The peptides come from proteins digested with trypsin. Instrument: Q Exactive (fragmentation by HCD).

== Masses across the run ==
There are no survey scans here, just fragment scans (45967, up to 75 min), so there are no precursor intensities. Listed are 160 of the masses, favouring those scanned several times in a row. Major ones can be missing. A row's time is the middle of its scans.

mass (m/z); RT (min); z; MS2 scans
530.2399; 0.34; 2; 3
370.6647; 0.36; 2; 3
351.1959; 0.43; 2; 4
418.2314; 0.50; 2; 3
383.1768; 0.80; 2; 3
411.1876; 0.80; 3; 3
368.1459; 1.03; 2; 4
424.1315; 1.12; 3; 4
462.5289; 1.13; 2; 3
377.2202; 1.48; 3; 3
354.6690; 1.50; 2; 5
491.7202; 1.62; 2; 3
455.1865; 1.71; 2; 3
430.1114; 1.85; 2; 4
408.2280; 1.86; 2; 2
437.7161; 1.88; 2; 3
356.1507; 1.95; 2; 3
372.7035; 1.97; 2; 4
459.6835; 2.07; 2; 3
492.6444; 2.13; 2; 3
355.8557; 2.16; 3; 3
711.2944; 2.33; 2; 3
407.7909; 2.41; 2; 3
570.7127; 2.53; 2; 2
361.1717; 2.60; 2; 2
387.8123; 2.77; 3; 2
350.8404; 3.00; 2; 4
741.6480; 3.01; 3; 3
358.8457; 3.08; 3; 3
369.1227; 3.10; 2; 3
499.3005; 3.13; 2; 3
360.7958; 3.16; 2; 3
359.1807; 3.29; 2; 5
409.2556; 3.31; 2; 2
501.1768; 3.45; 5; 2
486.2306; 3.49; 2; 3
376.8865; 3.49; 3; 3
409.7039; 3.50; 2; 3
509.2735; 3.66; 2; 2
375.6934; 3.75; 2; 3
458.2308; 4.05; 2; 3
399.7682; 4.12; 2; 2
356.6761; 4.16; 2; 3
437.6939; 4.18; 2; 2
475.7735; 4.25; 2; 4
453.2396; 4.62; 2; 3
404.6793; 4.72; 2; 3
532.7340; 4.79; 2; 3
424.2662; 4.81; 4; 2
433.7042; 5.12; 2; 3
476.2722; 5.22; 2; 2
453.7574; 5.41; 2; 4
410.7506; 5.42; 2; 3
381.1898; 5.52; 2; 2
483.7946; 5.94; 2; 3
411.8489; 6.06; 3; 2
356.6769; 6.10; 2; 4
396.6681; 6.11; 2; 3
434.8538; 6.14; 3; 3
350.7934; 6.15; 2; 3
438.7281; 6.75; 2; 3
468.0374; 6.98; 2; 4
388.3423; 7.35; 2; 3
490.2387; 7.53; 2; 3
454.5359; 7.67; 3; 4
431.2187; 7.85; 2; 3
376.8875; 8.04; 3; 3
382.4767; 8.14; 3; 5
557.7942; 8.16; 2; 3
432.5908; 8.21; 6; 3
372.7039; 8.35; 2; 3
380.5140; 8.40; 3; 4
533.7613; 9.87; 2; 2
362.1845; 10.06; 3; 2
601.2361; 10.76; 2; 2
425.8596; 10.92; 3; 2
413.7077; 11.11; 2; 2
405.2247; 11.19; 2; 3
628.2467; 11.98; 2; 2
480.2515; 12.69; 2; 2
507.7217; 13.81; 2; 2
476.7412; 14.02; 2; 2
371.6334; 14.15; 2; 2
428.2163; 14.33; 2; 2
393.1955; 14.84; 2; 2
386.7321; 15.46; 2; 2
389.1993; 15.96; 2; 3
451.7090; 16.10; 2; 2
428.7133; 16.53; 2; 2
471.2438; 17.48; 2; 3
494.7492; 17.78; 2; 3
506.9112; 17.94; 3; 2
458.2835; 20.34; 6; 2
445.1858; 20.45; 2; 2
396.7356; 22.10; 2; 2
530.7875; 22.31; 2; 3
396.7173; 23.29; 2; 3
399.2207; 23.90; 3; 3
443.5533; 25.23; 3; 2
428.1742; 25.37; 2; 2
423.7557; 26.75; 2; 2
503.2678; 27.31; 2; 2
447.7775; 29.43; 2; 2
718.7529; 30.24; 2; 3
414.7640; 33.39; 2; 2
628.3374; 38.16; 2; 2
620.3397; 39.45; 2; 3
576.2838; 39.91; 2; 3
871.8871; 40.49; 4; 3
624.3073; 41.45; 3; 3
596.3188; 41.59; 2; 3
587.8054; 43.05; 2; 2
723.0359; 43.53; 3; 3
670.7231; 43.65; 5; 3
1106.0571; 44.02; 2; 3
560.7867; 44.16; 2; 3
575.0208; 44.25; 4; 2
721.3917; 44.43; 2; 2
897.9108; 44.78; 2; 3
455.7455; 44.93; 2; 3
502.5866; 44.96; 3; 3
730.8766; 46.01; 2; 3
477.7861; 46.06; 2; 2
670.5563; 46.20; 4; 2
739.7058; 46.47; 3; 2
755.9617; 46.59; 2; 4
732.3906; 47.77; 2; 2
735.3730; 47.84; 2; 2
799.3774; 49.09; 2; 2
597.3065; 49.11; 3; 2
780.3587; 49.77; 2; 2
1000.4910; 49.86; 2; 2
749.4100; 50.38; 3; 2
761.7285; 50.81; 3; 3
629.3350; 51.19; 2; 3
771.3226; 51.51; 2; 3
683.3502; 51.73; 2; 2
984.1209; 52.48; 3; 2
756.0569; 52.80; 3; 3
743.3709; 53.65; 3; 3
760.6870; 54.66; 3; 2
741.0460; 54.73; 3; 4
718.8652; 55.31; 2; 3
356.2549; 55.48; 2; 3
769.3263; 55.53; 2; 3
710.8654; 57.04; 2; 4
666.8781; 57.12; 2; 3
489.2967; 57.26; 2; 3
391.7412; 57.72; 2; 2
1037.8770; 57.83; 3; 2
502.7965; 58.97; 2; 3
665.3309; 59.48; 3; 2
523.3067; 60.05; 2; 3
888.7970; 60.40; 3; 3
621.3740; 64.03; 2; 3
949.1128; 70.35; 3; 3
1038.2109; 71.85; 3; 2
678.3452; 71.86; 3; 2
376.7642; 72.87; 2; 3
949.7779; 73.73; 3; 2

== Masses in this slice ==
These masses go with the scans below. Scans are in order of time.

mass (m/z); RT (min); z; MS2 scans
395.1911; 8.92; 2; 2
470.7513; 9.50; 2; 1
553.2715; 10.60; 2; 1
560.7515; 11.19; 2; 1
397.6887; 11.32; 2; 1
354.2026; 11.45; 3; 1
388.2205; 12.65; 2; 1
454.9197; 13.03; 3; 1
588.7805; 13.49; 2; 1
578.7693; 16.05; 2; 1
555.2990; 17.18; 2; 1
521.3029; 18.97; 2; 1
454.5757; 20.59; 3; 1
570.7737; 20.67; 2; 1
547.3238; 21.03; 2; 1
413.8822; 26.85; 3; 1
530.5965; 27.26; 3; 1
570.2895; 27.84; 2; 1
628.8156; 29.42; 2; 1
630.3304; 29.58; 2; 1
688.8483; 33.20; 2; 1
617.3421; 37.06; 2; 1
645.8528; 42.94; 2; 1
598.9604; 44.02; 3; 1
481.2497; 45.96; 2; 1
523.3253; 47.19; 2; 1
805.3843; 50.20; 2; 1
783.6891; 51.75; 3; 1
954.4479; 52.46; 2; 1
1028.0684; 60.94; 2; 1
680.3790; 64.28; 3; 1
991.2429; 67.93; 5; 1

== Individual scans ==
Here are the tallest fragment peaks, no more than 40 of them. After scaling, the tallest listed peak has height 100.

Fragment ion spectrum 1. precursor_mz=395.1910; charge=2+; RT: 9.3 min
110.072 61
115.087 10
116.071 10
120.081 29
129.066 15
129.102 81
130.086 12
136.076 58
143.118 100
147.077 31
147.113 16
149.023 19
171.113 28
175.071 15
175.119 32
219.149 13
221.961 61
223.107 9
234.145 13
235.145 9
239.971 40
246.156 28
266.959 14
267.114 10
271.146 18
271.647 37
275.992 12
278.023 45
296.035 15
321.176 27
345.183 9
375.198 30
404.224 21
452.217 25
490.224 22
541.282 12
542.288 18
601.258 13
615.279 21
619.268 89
Annotation: 175.119 (y1) | 246.156 (y2) | 375.198 (y3) | 490.224 (y4) | 619.268 (y5) | 171.113 (b2) | 601.258 (y5-H2O) | 143.118 (a2)
Peptide call: AVEDEAR
Match confidence: 98%

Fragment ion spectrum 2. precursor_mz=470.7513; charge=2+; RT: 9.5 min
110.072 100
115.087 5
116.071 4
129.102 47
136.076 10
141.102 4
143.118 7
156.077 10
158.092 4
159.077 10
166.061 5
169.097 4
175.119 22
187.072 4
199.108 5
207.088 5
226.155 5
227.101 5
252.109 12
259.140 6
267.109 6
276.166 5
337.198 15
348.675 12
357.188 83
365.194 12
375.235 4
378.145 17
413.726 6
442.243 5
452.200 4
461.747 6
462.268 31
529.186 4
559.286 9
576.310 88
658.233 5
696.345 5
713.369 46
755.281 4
Annotation: 175.119 (y1) | 276.166 (y2) | 375.235 (y3) | 462.268 (y4) | 576.310 (y5) | 713.369 (y6) | 357.188 (y6++) | 413.726 (y7++) | 442.243 (y8++) | 365.194 (b4) | 158.092 (y1-NH3) | 259.140 (y2-NH3) | 559.286 (y5-NH3) | 696.345 (y6-NH3) | 348.675 (y6-NH3++) | 337.198 (a4) | 461.747 (prec-H2O++) | 252.109 (int. HN) | 110.072 (immonium H)
Peptide call: GGIHNSVTR
Match confidence: 99%

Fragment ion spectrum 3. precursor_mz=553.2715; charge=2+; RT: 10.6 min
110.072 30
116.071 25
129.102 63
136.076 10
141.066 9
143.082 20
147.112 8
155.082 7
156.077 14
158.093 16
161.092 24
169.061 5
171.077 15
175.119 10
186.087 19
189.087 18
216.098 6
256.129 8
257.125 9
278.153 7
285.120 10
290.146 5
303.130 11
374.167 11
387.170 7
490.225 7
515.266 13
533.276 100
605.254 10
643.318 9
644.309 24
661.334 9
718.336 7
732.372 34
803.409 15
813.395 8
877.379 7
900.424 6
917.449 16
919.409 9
Annotation: 147.112 (y1) | 278.153 (y2) | 533.276 (y5) | 661.334 (y6) | 732.372 (y7) | 803.409 (y8) | 917.449 (y9) | 189.087 (b2) | 303.130 (b3) | 374.167 (b4) | 129.102 (y1-H2O) | 515.266 (y5-H2O) | 643.318 (y6-H2O) | 644.309 (y6-NH3) | 900.424 (y9-NH3) | 171.077 (b2-H2O) | 285.120 (b3-H2O) | 161.092 (a2) | 143.082 (int. AA) | 155.082 (int. PG) | 158.093 (int. NA-CO) | 186.087 (int. NA) | 216.098 (int. TN) | 256.129 (int. PGT) | 257.125 (int. NAA) | 387.170 (int. PGTM)
Peptide call: STNAAQPGTMK
Match confidence: 99%

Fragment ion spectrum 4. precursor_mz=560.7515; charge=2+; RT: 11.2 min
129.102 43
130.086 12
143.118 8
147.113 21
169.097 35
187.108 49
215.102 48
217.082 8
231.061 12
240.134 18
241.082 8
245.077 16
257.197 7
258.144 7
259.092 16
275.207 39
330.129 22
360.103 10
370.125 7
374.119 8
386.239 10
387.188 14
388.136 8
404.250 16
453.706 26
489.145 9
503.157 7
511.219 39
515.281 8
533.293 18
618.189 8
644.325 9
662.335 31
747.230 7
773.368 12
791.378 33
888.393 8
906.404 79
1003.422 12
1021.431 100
Annotation: 147.113 (y1) | 275.207 (y2) | 404.250 (y3) | 533.293 (y4) | 662.335 (y5) | 791.378 (y6) | 906.404 (y7) | 453.706 (y7++) | 1021.431 (y8) | 511.219 (y8++) | 215.102 (b2) | 330.129 (b3) | 129.102 (y1-H2O) | 130.086 (y1-NH3) | 257.197 (y2-H2O) | 386.239 (y3-H2O) | 515.281 (y4-H2O) | 258.144 (y4-H2O++) | 644.325 (y5-H2O) | 773.368 (y6-H2O) | 387.188 (y6-H2O++) | 888.393 (y7-H2O) | 1003.422 (y8-H2O) | 187.108 (a2) | 217.082 (int. DE-CO) | 231.061 (int. DD) | 241.082 (int. EE-H2O) | 245.077 (int. DE) | 259.092 (int. EE) | 360.103 (int. DDE) | 370.125 (int. EEE-H2O) | 374.119 (int. DEE) | 388.136 (int. EEE) | 489.145 (int. DDEE)
Peptide call: VDDEEEEKK
Match confidence: 99%

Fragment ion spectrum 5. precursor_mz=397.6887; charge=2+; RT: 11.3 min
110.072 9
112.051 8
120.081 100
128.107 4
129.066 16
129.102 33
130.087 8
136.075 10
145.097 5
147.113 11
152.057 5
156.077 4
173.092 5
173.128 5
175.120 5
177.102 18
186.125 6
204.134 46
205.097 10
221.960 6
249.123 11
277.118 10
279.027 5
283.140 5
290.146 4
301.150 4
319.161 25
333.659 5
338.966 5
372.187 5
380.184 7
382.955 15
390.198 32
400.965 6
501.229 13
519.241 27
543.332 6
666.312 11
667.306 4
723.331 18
Annotation: 147.113 (y1) | 204.134 (y2) | 319.161 (y3) | 390.198 (y4) | 519.241 (y5) | 666.312 (y6) | 333.659 (y6++) | 723.331 (y7) | 129.066 (b2) | 129.102 (y1-H2O) | 130.087 (y1-NH3) | 186.125 (y2-H2O) | 301.150 (y3-H2O) | 372.187 (y4-H2O) | 501.229 (y5-H2O) | 177.102 (int. GF-CO) | 205.097 (int. GF) | 249.123 (int. FE-CO) | 277.118 (int. FE) | 120.081 (immonium F)
Peptide call: AGFEAN(+0.98)GK
Match confidence: 99%

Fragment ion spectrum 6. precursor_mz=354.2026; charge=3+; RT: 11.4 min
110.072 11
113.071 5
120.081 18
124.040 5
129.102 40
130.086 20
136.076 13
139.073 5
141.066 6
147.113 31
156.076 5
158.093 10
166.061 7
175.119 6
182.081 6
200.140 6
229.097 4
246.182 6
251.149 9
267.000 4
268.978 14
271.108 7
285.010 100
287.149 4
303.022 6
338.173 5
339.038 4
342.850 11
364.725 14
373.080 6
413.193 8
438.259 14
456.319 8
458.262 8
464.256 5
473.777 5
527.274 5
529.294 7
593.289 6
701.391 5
Annotation: 147.113 (y1) | 246.182 (y2) | 364.725 (y6++) | 438.259 (y7++) | 473.777 (y8++) | 129.102 (y1-H2O) | 130.086 (y1-NH3) | 458.262 (y4-NH3) | 158.093 (a2) | 120.081 (immonium F)
Peptide call: NAFRPQTVK
Match confidence: 99%

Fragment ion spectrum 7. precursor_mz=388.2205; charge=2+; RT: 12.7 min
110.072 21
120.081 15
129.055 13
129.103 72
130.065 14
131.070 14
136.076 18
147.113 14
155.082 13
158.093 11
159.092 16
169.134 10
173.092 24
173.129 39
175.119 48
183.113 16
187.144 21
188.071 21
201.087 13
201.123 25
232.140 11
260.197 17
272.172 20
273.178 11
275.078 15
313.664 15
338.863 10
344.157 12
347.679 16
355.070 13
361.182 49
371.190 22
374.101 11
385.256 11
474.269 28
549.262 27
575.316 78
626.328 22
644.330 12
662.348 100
Annotation: 175.119 (y1) | 361.182 (y3) | 474.269 (y4) | 575.316 (y5) | 662.348 (y6) | 201.123 (b2) | 158.093 (y1-NH3) | 344.157 (y3-NH3) | 644.330 (y6-H2O) | 183.113 (b2-H2O) | 173.129 (a2)
Peptide call: ISTIGER
Match confidence: 90%

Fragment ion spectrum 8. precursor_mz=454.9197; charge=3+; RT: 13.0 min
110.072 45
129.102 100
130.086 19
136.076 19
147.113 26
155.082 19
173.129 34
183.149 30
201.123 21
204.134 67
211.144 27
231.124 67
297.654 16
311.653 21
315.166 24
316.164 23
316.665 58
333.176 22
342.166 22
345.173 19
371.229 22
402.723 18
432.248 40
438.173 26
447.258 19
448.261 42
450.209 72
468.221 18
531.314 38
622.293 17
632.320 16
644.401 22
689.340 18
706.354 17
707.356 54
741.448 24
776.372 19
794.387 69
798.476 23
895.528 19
Annotation: 147.113 (y1) | 204.134 (y2) | 333.176 (y3) | 432.248 (y4) | 531.314 (y5) | 644.401 (y6) | 741.448 (y7) | 371.229 (y7++) | 798.476 (y8) | 895.528 (y9) | 448.261 (y9++) | 468.221 (b4) | 622.293 (b6) | 311.653 (b6++) | 129.102 (y1-H2O) | 130.086 (y1-NH3) | 315.166 (y3-H2O) | 450.209 (b4-H2O) | 155.082 (int. PG) | 183.149 (int. PL-CO) | 211.144 (int. PL) | 110.072 (immonium H)
Peptide call: SDKHPGPLVVEGK
Match confidence: 99%

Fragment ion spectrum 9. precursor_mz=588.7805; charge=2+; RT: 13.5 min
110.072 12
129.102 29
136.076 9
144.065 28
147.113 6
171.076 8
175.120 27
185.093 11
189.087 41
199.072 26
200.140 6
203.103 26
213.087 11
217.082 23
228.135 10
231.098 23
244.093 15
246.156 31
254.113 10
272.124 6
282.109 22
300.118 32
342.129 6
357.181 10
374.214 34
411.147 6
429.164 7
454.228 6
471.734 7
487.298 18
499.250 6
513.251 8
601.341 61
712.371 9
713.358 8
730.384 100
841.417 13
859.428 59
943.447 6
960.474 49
Annotation: 175.120 (y1) | 246.156 (y2) | 374.214 (y3) | 487.298 (y4) | 601.341 (y5) | 730.384 (y6) | 859.428 (y7) | 960.474 (y8) | 217.082 (b2) | 712.371 (y6-H2O) | 713.358 (y6-NH3) | 841.417 (y7-H2O) | 943.447 (y8-NH3) | 471.734 (y8-H2O++) | 199.072 (b2-H2O) | 300.118 (b3-H2O) | 429.164 (b4-H2O) | 189.087 (a2) | 185.093 (int. TT-H2O) | 200.140 (int. NL-CO) | 203.103 (int. TT) | 213.087 (int. TE-H2O) | 228.135 (int. NL) | 231.098 (int. TE) | 244.093 (int. EN)
Peptide call: DTTEENLQAR
Match confidence: 99%

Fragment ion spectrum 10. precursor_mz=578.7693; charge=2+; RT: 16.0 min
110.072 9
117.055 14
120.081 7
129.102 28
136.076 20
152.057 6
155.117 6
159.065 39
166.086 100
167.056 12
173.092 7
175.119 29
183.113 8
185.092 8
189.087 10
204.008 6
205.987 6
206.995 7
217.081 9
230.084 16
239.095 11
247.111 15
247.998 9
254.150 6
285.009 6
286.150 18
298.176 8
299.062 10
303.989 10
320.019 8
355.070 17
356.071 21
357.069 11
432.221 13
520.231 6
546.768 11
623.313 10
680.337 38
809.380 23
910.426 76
Annotation: 175.119 (y1) | 623.313 (y5) | 680.337 (y6) | 809.380 (y7) | 910.426 (y8) | 247.111 (b2) | 520.231 (y9-H2O++) | 183.113 (b2-CH4SO) | 546.768 (prec-CH4SO++) | 136.076 (immonium Y)
Peptide call: VM(+15.99)TEGGIYDR
Match confidence: 99%

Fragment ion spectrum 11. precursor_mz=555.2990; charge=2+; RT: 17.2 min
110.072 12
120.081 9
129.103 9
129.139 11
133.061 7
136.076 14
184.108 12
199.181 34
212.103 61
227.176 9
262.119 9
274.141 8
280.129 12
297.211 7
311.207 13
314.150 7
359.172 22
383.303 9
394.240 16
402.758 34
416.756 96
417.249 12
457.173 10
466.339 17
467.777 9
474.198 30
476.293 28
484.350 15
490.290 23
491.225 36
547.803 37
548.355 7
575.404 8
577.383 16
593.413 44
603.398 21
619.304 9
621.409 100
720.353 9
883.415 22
Annotation: 619.304 (y6) | 720.353 (y7) | 883.415 (y8) | 227.176 (b2) | 129.103 (y1-H2O) | 199.181 (a2) | 136.076 (immonium Y)
Peptide call: LIYTASEQGK
Match confidence: 75%
Other contenders: none of these 25%

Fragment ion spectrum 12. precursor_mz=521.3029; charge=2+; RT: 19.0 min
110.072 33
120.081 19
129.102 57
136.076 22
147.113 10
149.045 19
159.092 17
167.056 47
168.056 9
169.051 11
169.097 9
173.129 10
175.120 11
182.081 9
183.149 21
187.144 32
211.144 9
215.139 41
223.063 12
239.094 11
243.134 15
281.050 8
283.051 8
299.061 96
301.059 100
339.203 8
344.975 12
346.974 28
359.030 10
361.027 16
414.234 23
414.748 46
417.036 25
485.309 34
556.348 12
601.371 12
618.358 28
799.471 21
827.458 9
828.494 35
Annotation: 147.113 (y1) | 485.309 (y4) | 556.348 (y5) | 799.471 (y8) | 243.134 (b2) | 129.102 (y1-H2O) | 215.139 (a2)
Peptide call: IEGSVAPIQK
Match confidence: 90%

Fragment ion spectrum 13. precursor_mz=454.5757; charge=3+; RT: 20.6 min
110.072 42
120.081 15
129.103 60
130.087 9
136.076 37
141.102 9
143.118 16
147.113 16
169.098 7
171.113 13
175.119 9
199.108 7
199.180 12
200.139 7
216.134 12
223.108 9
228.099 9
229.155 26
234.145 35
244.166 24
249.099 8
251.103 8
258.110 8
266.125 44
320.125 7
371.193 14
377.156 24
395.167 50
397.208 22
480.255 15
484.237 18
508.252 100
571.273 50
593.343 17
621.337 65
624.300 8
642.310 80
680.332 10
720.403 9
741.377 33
Annotation: 147.113 (y1) | 234.145 (y2) | 397.208 (y3) | 199.108 (y3++) | 484.237 (y4) | 571.273 (y5) | 642.310 (y6) | 741.377 (y7) | 371.193 (y7++) | 266.125 (b2) | 395.167 (b3) | 508.252 (b4) | 621.337 (b5) | 720.403 (b6) | 129.103 (y1-H2O) | 130.087 (y1-NH3) | 216.134 (y2-H2O) | 624.300 (y6-H2O) | 249.099 (b2-NH3) | 377.156 (b3-H2O) | 480.255 (a4) | 593.343 (a5) | 143.118 (int. VA-CO) | 171.113 (int. VA) | 223.108 (int. SY-CO) | 251.103 (int. SY) | 258.110 (int. QE) | 110.072 (immonium H) | 136.076 (immonium Y)
Peptide call: HQELIVASSYSK
Match confidence: 99%

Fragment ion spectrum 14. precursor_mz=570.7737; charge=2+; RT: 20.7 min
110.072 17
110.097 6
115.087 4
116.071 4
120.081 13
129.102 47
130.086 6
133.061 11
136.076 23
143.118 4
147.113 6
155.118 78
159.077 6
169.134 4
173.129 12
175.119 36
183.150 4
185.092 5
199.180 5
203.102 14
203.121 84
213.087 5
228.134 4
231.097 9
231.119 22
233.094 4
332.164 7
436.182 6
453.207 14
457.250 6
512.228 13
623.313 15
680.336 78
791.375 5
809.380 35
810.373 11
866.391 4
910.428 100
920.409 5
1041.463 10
Relative to scan 10, the neutral mass is about 15.99 Da lighter. The peaks in common include scan 10's y1, y5, y6, y7 and y8. Shifted by that mass: that scan's b2 to 231.119.
Annotation: 175.119 (y1) | 453.207 (y3) | 623.313 (y5) | 680.336 (y6) | 809.380 (y7) | 910.428 (y8) | 1041.463 (y9) | 231.119 (b2) | 332.164 (b3) | 436.182 (y3-NH3) | 791.375 (y7-H2O) | 512.228 (y9-H2O++) | 203.121 (a2) | 203.102 (int. TE-CO) | 213.087 (int. TE-H2O) | 228.134 (int. GGI) | 231.097 (int. TE) | 233.094 (int. MT) | 136.076 (immonium Y)
Peptide call: VMTEGGIYDR
Match confidence: 99%

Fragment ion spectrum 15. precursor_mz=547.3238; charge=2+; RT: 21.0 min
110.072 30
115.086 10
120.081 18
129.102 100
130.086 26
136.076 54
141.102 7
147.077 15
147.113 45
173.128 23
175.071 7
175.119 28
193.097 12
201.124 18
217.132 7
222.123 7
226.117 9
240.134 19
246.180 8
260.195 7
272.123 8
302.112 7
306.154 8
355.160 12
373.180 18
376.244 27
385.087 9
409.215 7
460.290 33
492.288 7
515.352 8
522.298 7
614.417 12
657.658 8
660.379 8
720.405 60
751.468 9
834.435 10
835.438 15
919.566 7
Annotation: 147.113 (y1) | 260.195 (y2) | 515.352 (y5) | 614.417 (y6) | 751.468 (y7) | 376.244 (y7++) | 919.566 (y9) | 460.290 (y9++) | 175.071 (b2) | 272.123 (b3) | 834.435 (b9) | 129.102 (y1-H2O) | 130.086 (y1-NH3) | 147.077 (a2) | 306.154 (int. PAH) | 110.072 (immonium H)
Peptide call: SSPAHVIAAIK
Match confidence: 99%

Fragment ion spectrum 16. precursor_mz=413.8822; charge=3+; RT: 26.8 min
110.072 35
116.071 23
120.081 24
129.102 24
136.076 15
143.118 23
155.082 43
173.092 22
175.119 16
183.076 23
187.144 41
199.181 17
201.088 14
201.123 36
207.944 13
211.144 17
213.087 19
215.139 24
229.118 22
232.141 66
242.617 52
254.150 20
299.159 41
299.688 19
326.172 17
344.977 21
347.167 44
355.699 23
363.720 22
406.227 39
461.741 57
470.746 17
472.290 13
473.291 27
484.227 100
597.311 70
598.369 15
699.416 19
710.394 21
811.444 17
Annotation: 175.119 (y1) | 232.141 (y2) | 347.167 (y3) | 484.227 (y4) | 242.617 (y4++) | 597.311 (y5) | 299.159 (y5++) | 710.394 (y6) | 355.699 (y6++) | 811.444 (y7) | 406.227 (y7++) | 470.746 (y8++) | 201.088 (b2) | 461.741 (y8-H2O++) | 183.076 (b2-H2O) | 173.092 (a2) | 187.144 (int. TL-CO) | 201.123 (int. VE-CO) | 215.139 (int. TL) | 229.118 (int. VE) | 110.072 (immonium H)
Peptide call: EAVETLLHDGR
Match confidence: 99%

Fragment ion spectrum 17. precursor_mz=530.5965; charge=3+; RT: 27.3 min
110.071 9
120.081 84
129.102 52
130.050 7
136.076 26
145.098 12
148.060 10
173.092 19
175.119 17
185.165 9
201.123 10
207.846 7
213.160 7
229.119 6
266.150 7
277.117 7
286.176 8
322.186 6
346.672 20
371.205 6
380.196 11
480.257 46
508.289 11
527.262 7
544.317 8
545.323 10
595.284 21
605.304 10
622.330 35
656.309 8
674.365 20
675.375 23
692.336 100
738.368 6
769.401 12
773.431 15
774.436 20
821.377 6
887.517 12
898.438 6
Annotation: 175.119 (y1) | 322.186 (y2) | 480.257 (y4) | 595.284 (y5) | 692.336 (y6) | 346.672 (y6++) | 821.377 (y7) | 738.368 (y13++) | 508.289 (b6) | 622.330 (b7) | 769.401 (b8) | 898.438 (b9) | 605.304 (b7-NH3) | 266.150 (int. PPA) | 277.117 (int. FE) | 380.196 (int. PPAN) | 527.262 (int. PPANF) | 120.081 (immonium F)
Peptide call: GGKPPANFEPDSAFR
Match confidence: 99%

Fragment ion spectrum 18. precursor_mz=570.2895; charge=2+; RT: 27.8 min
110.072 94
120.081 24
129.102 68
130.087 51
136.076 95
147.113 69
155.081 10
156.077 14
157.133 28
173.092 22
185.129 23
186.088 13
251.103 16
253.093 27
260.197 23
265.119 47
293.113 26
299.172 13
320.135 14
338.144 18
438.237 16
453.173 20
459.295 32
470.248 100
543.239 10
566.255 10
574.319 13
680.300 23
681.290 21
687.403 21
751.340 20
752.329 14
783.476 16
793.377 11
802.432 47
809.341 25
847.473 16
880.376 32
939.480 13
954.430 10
Annotation: 147.113 (y1) | 260.197 (y2) | 459.295 (y5) | 574.319 (y6) | 687.403 (y7) | 802.432 (y8) | 939.480 (y9) | 470.248 (y9++) | 338.144 (b3) | 453.173 (b4) | 566.255 (b5) | 681.290 (b6) | 752.329 (b7) | 809.341 (b8) | 880.376 (b9) | 129.102 (y1-H2O) | 130.087 (y1-NH3) | 320.135 (b3-H2O) | 173.092 (a2) | 157.133 (int. AI-CO) | 185.129 (int. AI) | 253.093 (int. HD) | 110.072 (immonium H)
Peptide call: AEHDLDAGAIK
Match confidence: 99%

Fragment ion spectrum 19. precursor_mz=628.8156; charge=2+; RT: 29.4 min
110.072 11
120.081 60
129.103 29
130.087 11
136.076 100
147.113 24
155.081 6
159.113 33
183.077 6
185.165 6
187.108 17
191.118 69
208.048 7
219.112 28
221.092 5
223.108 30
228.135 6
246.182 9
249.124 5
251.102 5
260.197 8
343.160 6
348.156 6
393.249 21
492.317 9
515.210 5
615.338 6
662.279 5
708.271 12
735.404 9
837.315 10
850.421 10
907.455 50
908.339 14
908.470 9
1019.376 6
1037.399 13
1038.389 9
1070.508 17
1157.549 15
Annotation: 147.113 (y1) | 246.182 (y2) | 393.249 (y3) | 492.317 (y4) | 735.404 (y6) | 850.421 (y7) | 907.455 (y8) | 1070.508 (y9) | 1157.549 (y10) | 187.108 (b2) | 129.103 (y1-H2O) | 130.087 (y1-NH3) | 159.113 (a2) | 221.092 (int. YG) | 223.108 (int. SY-CO) | 251.102 (int. SY) | 343.160 (int. NEV) | 120.081 (immonium F) | 136.076 (immonium Y)
Peptide call: VSYGDNEVFVK
Match confidence: 99%

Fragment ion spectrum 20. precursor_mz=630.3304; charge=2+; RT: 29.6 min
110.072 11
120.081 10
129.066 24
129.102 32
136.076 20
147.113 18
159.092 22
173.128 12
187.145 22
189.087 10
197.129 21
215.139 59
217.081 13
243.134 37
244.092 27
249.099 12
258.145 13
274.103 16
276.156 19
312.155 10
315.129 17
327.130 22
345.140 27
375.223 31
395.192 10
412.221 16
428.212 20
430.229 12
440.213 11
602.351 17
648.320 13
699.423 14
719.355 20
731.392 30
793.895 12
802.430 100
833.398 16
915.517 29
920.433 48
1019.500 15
Annotation: 147.113 (y1) | 276.156 (y2) | 375.223 (y3) | 602.351 (y5) | 731.392 (y6) | 802.430 (y7) | 915.517 (y8) | 129.066 (b2) | 244.092 (b3) | 345.140 (b4) | 129.102 (y1-H2O) | 258.145 (y2-H2O) | 327.130 (b4-H2O) | 440.213 (b5-H2O) | 187.145 (int. TL-CO) | 189.087 (int. DT-CO) | 197.129 (int. TL-H2O) | 215.139 (int. TL) | 217.081 (int. DT) | 274.103 (int. GDT) | 315.129 (int. AEN) | 428.212 (int. LAEN)
Peptide call: AGDTLAENIVEK
Match confidence: 99%
Probably mixed in: ELVSNASDALDK (2+), giving 243.134 (b2) | 648.320 (y6) | 719.355 (y7) | 833.398 (y8) | 920.433 (y9) | 1019.500 (y10)

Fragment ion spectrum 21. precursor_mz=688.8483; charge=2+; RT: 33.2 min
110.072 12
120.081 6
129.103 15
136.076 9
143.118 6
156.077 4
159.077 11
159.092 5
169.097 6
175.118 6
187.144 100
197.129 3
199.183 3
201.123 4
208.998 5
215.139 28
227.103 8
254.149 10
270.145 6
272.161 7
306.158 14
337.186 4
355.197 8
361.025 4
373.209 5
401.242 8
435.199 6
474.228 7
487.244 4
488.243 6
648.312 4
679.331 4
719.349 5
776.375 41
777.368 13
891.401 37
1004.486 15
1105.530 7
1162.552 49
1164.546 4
Annotation: 175.118 (y1) | 306.158 (y2) | 435.199 (y3) | 648.312 (y5) | 719.349 (y6) | 776.375 (y7) | 891.401 (y8) | 1004.486 (y9) | 1105.530 (y10) | 1162.552 (y11) | 215.139 (b2) | 272.161 (b3) | 373.209 (b4) | 197.129 (b2-H2O) | 254.149 (b3-H2O) | 355.197 (b4-H2O) | 187.144 (a2) | 159.077 (int. GT)
Peptide call: TIGTLDGANVEMR
Match confidence: 99%

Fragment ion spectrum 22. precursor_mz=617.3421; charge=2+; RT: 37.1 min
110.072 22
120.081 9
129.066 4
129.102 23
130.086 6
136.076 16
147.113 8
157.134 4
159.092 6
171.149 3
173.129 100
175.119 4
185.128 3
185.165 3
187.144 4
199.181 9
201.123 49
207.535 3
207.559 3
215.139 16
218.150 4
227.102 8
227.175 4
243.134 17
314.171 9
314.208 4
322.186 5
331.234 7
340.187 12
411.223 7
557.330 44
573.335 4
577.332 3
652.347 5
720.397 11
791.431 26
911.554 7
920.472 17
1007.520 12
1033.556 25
Annotation: 147.113 (y1) | 218.150 (y2) | 331.234 (y3) | 557.330 (y5) | 720.397 (y6) | 791.431 (y7) | 920.472 (y8) | 1033.556 (y9) | 201.123 (b2) | 314.208 (b3) | 129.102 (y1-H2O) | 130.086 (y1-NH3) | 173.129 (a2) | 157.134 (int. LA-CO) | 185.128 (int. LA) | 215.139 (int. LE-CO) | 227.102 (int. PE) | 243.134 (int. LE) | 314.171 (int. LEA) | 340.187 (int. PEL) | 411.223 (int. PELA) | 136.076 (immonium Y)
Peptide call: TVLEAYPELAK
Match confidence: 99%

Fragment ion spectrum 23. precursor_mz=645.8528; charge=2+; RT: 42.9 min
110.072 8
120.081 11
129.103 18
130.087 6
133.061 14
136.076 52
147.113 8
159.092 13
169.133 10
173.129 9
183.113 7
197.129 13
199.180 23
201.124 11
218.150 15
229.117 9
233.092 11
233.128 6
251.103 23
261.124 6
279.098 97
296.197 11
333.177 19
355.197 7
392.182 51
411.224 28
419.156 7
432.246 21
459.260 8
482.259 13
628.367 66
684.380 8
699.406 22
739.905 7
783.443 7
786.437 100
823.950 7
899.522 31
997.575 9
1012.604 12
Annotation: 147.113 (y1) | 218.150 (y2) | 333.177 (y3) | 432.246 (y4) | 628.367 (y6) | 699.406 (y7) | 786.437 (y8) | 899.522 (y9) | 1012.604 (y10) | 279.098 (b2) | 392.182 (b3) | 129.103 (y1-H2O) | 130.087 (y1-NH3) | 201.124 (y2-NH3) | 251.103 (a2) | 169.133 (int. PV-CO) | 197.129 (int. PV) | 229.117 (int. DL) | 296.197 (int. PVV) | 355.197 (int. SAPV) | 411.224 (int. PVVD) | 482.259 (int. PVVDA) | 136.076 (immonium Y)
Peptide call: YDLISAPVVDAK
Match confidence: 99%

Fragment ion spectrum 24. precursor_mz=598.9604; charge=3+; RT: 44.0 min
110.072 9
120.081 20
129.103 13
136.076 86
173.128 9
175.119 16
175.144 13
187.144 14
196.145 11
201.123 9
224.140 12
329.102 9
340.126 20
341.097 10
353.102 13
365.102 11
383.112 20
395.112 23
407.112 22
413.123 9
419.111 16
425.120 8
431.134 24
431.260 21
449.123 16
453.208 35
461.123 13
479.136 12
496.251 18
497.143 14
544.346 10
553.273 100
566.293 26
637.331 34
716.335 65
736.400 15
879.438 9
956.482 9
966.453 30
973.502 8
Annotation: 175.119 (y1) | 496.251 (y4) | 553.273 (y5) | 716.335 (y6) | 340.126 (b3) | 453.208 (b4) | 566.293 (b5) | 637.331 (b6) | 736.400 (b7) | 966.453 (b9) | 110.072 (immonium H) | 136.076 (immonium Y)
Peptide call: DSHLIAVDDLYGGTYR
Match confidence: 99%

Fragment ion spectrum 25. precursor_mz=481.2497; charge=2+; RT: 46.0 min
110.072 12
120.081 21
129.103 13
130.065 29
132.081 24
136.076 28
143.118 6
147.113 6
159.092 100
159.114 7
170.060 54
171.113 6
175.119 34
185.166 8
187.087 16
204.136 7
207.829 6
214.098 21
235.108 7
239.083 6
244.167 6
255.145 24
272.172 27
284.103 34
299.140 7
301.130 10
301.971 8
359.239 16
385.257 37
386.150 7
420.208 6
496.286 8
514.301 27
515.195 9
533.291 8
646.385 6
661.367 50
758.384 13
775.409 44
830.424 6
Annotation: 175.119 (y1) | 272.172 (y2) | 385.257 (y3) | 514.301 (y4) | 661.367 (y5) | 775.409 (y6) | 301.130 (b2) | 255.145 (y2-NH3) | 496.286 (y4-H2O) | 758.384 (y6-NH3) | 284.103 (b2-NH3) | 420.208 (a3) | 120.081 (immonium F) | 159.092 (immonium W)
Peptide call: WNFELPR
Match confidence: 99%

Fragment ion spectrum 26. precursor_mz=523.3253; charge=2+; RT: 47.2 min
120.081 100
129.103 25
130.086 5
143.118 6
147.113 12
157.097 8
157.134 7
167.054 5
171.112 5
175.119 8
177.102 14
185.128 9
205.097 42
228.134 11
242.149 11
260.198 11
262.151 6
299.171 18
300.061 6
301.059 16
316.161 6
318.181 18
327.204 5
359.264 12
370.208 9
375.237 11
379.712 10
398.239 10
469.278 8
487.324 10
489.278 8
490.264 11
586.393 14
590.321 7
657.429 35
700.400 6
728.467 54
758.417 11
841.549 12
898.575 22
Annotation: 147.113 (y1) | 260.198 (y2) | 359.264 (y3) | 487.324 (y4) | 586.393 (y5) | 657.429 (y6) | 728.467 (y7) | 841.549 (y8) | 898.575 (y9) | 205.097 (b2) | 318.181 (b3) | 129.103 (y1-H2O) | 130.086 (y1-NH3) | 177.102 (a2) | 143.118 (int. GL-CO) | 157.134 (int. LA-CO) | 171.112 (int. GL) | 185.128 (int. LA) | 228.134 (int. VQ) | 242.149 (int. GLA) | 299.171 (int. AVQ) | 327.204 (int. VQV) | 370.208 (int. AAVQ) | 398.239 (int. AVQV) | 120.081 (immonium F)
Peptide call: FGLAAVQVLK
Match confidence: 99%

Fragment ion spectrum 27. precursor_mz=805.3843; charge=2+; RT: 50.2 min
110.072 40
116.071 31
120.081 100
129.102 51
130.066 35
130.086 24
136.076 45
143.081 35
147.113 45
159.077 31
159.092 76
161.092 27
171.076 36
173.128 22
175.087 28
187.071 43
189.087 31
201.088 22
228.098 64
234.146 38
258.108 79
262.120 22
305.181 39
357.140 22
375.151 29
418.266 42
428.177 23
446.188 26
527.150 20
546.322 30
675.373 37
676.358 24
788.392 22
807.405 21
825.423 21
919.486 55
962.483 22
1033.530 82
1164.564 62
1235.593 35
Annotation: 147.113 (y1) | 234.146 (y2) | 305.181 (y3) | 418.266 (y4) | 546.322 (y5) | 675.373 (y6) | 919.486 (y8) | 1033.530 (y9) | 1164.564 (y10) | 1235.593 (y11) | 189.087 (b2) | 375.151 (b4) | 446.188 (b5) | 129.102 (y1-H2O) | 130.086 (y1-NH3) | 788.392 (y7-H2O) | 171.076 (b2-H2O) | 228.098 (b3-H2O) | 357.140 (b4-H2O) | 428.177 (b5-H2O) | 161.092 (a2) | 159.077 (int. TG) | 187.071 (int. GE) | 201.088 (int. EA) | 258.108 (int. EQ)
Peptide call: STGEAMNLMEQLASK
Match confidence: 99%

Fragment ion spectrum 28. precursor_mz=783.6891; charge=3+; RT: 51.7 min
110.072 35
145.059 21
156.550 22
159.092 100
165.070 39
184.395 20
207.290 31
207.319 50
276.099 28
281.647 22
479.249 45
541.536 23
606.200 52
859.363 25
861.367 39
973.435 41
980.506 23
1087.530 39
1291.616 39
Annotation: none made
Peptide call: no reliable match

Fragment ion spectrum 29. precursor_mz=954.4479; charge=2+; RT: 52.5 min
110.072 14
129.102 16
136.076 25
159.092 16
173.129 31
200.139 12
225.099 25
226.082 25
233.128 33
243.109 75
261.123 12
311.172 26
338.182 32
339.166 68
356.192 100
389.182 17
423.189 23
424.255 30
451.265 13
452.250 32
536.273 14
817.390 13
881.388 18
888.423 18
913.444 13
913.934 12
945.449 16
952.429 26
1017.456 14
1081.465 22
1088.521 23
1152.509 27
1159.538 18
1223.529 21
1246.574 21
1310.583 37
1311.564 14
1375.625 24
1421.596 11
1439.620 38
Annotation: 423.189 (y3) | 536.273 (y4) | 881.388 (y7) | 952.429 (y8) | 1081.465 (y9) | 1152.509 (y10) | 1223.529 (y11) | 1310.583 (y12) | 1439.620 (y13) | 243.109 (b2) | 356.192 (b3) | 129.102 (y1-H2O) | 817.390 (y7-CH4SO) | 888.423 (y8-CH4SO) | 1159.538 (y11-CH4SO) | 1246.574 (y12-CH4SO) | 1375.625 (y13-CH4SO) | 1421.596 (y13-H2O) | 225.099 (b2-H2O) | 226.082 (b2-NH3) | 338.182 (b3-H2O) | 339.166 (b3-NH3) | 451.265 (b4-H2O) | 452.250 (b4-NH3) | 945.449 (prec-H2O++)
Peptide call: QNLIESAAEASEELM(+15.99)EK
Match confidence: 99%

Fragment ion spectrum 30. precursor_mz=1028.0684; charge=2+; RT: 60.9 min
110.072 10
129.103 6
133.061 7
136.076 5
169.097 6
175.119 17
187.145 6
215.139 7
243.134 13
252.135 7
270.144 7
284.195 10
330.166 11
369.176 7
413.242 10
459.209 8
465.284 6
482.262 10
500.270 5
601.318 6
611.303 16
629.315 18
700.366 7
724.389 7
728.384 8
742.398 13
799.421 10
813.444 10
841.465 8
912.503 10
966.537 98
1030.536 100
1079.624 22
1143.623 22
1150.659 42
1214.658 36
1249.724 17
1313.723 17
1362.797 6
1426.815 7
Annotation: 175.119 (y1) | 1030.536 (y9) | 1143.623 (y10) | 1214.658 (y11) | 1313.723 (y12) | 1426.815 (y13) | 284.195 (b3) | 413.242 (b4) | 500.270 (b5) | 629.315 (b6) | 742.398 (b7) | 841.465 (b8) | 912.503 (b9) | 966.537 (y9-CH4SO) | 1079.624 (y10-CH4SO) | 1150.659 (y11-CH4SO) | 1249.724 (y12-CH4SO) | 482.262 (b5-H2O) | 611.303 (b6-H2O) | 724.389 (b7-H2O) | 601.318 (a6) | 169.097 (int. PA) | 215.139 (int. IE-CO) | 243.134 (int. IE) | 330.166 (int. IES) | 459.209 (int. IESE)
Peptide call: GIIESELVAIPAM(+15.99)QLALDR
Match confidence: 99%

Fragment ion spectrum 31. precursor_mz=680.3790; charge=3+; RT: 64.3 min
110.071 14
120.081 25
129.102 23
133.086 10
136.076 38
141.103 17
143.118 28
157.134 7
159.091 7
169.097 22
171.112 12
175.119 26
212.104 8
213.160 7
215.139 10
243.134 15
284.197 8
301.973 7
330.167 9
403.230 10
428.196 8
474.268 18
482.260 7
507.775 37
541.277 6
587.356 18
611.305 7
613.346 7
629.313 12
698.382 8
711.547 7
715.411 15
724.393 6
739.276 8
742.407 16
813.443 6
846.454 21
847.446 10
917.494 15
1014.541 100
Compared with scan 30, this peptide measures about 16.01 Da lighter. Shared peaks include scan 30's b3, b6, b7 and y1. Moved by the same mass: that scan's y9 to 1014.541.
Annotation: 175.119 (y1) | 403.230 (y3) | 474.268 (y4) | 587.356 (y5) | 715.411 (y6) | 846.454 (y7) | 917.494 (y8) | 1014.541 (y9) | 507.775 (y9++) | 171.112 (b2) | 284.197 (b3) | 629.313 (b6) | 742.407 (b7) | 698.382 (y6-NH3) | 482.260 (b5-H2O) | 611.305 (b6-H2O) | 724.393 (b7-H2O) | 143.118 (a2) | 141.103 (int. PA-CO) | 169.097 (int. PA) | 213.160 (int. LV) | 215.139 (int. IE-CO) | 243.134 (int. IE) | 330.167 (int. IES) | 428.196 (int. PAMQ)
Peptide call: GIIESELVAIPAMQLALDR
Match confidence: 99%

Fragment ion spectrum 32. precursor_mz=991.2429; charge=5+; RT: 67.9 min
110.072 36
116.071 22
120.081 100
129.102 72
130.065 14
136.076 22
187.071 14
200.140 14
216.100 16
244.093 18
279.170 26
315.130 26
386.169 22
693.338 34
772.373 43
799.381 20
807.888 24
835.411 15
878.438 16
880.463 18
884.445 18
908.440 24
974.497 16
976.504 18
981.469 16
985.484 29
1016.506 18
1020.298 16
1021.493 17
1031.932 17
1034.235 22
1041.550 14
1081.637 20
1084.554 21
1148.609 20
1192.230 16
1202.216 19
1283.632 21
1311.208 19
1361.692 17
Annotation: none made
Peptide call: not identified

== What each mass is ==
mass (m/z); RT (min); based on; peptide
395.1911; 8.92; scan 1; AVEDEAR
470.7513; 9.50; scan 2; GGIHNSVTR
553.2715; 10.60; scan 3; STNAAQPGTMK
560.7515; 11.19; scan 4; VDDEEEEKK
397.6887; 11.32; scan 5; AGFEAN(+0.98)GK
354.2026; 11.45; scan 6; NAFRPQTVK
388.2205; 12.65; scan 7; ISTIGER
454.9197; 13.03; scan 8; SDKHPGPLVVEGK
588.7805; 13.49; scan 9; DTTEENLQAR
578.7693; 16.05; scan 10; VM(+15.99)TEGGIYDR
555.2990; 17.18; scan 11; LIYTASEQGK (uncertain)
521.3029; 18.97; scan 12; IEGSVAPIQK
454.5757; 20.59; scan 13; HQELIVASSYSK
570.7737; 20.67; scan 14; VMTEGGIYDR
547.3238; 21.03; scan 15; SSPAHVIAAIK
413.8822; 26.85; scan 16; EAVETLLHDGR
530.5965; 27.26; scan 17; GGKPPANFEPDSAFR
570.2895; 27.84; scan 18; AEHDLDAGAIK
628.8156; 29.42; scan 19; VSYGDNEVFVK
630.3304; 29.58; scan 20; AGDTLAENIVEK
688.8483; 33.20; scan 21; TIGTLDGANVEMR
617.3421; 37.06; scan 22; TVLEAYPELAK
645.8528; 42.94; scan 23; YDLISAPVVDAK
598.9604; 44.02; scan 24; DSHLIAVDDLYGGTYR
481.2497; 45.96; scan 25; WNFELPR
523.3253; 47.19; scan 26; FGLAAVQVLK
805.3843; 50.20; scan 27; STGEAMNLMEQLASK
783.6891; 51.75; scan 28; unassigned
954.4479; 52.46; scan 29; QNLIESAAEASEELM(+15.99)EK
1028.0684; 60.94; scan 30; GIIESELVAIPAM(+15.99)QLALDR
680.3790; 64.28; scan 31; GIIESELVAIPAMQLALDR
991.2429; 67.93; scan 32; unassigned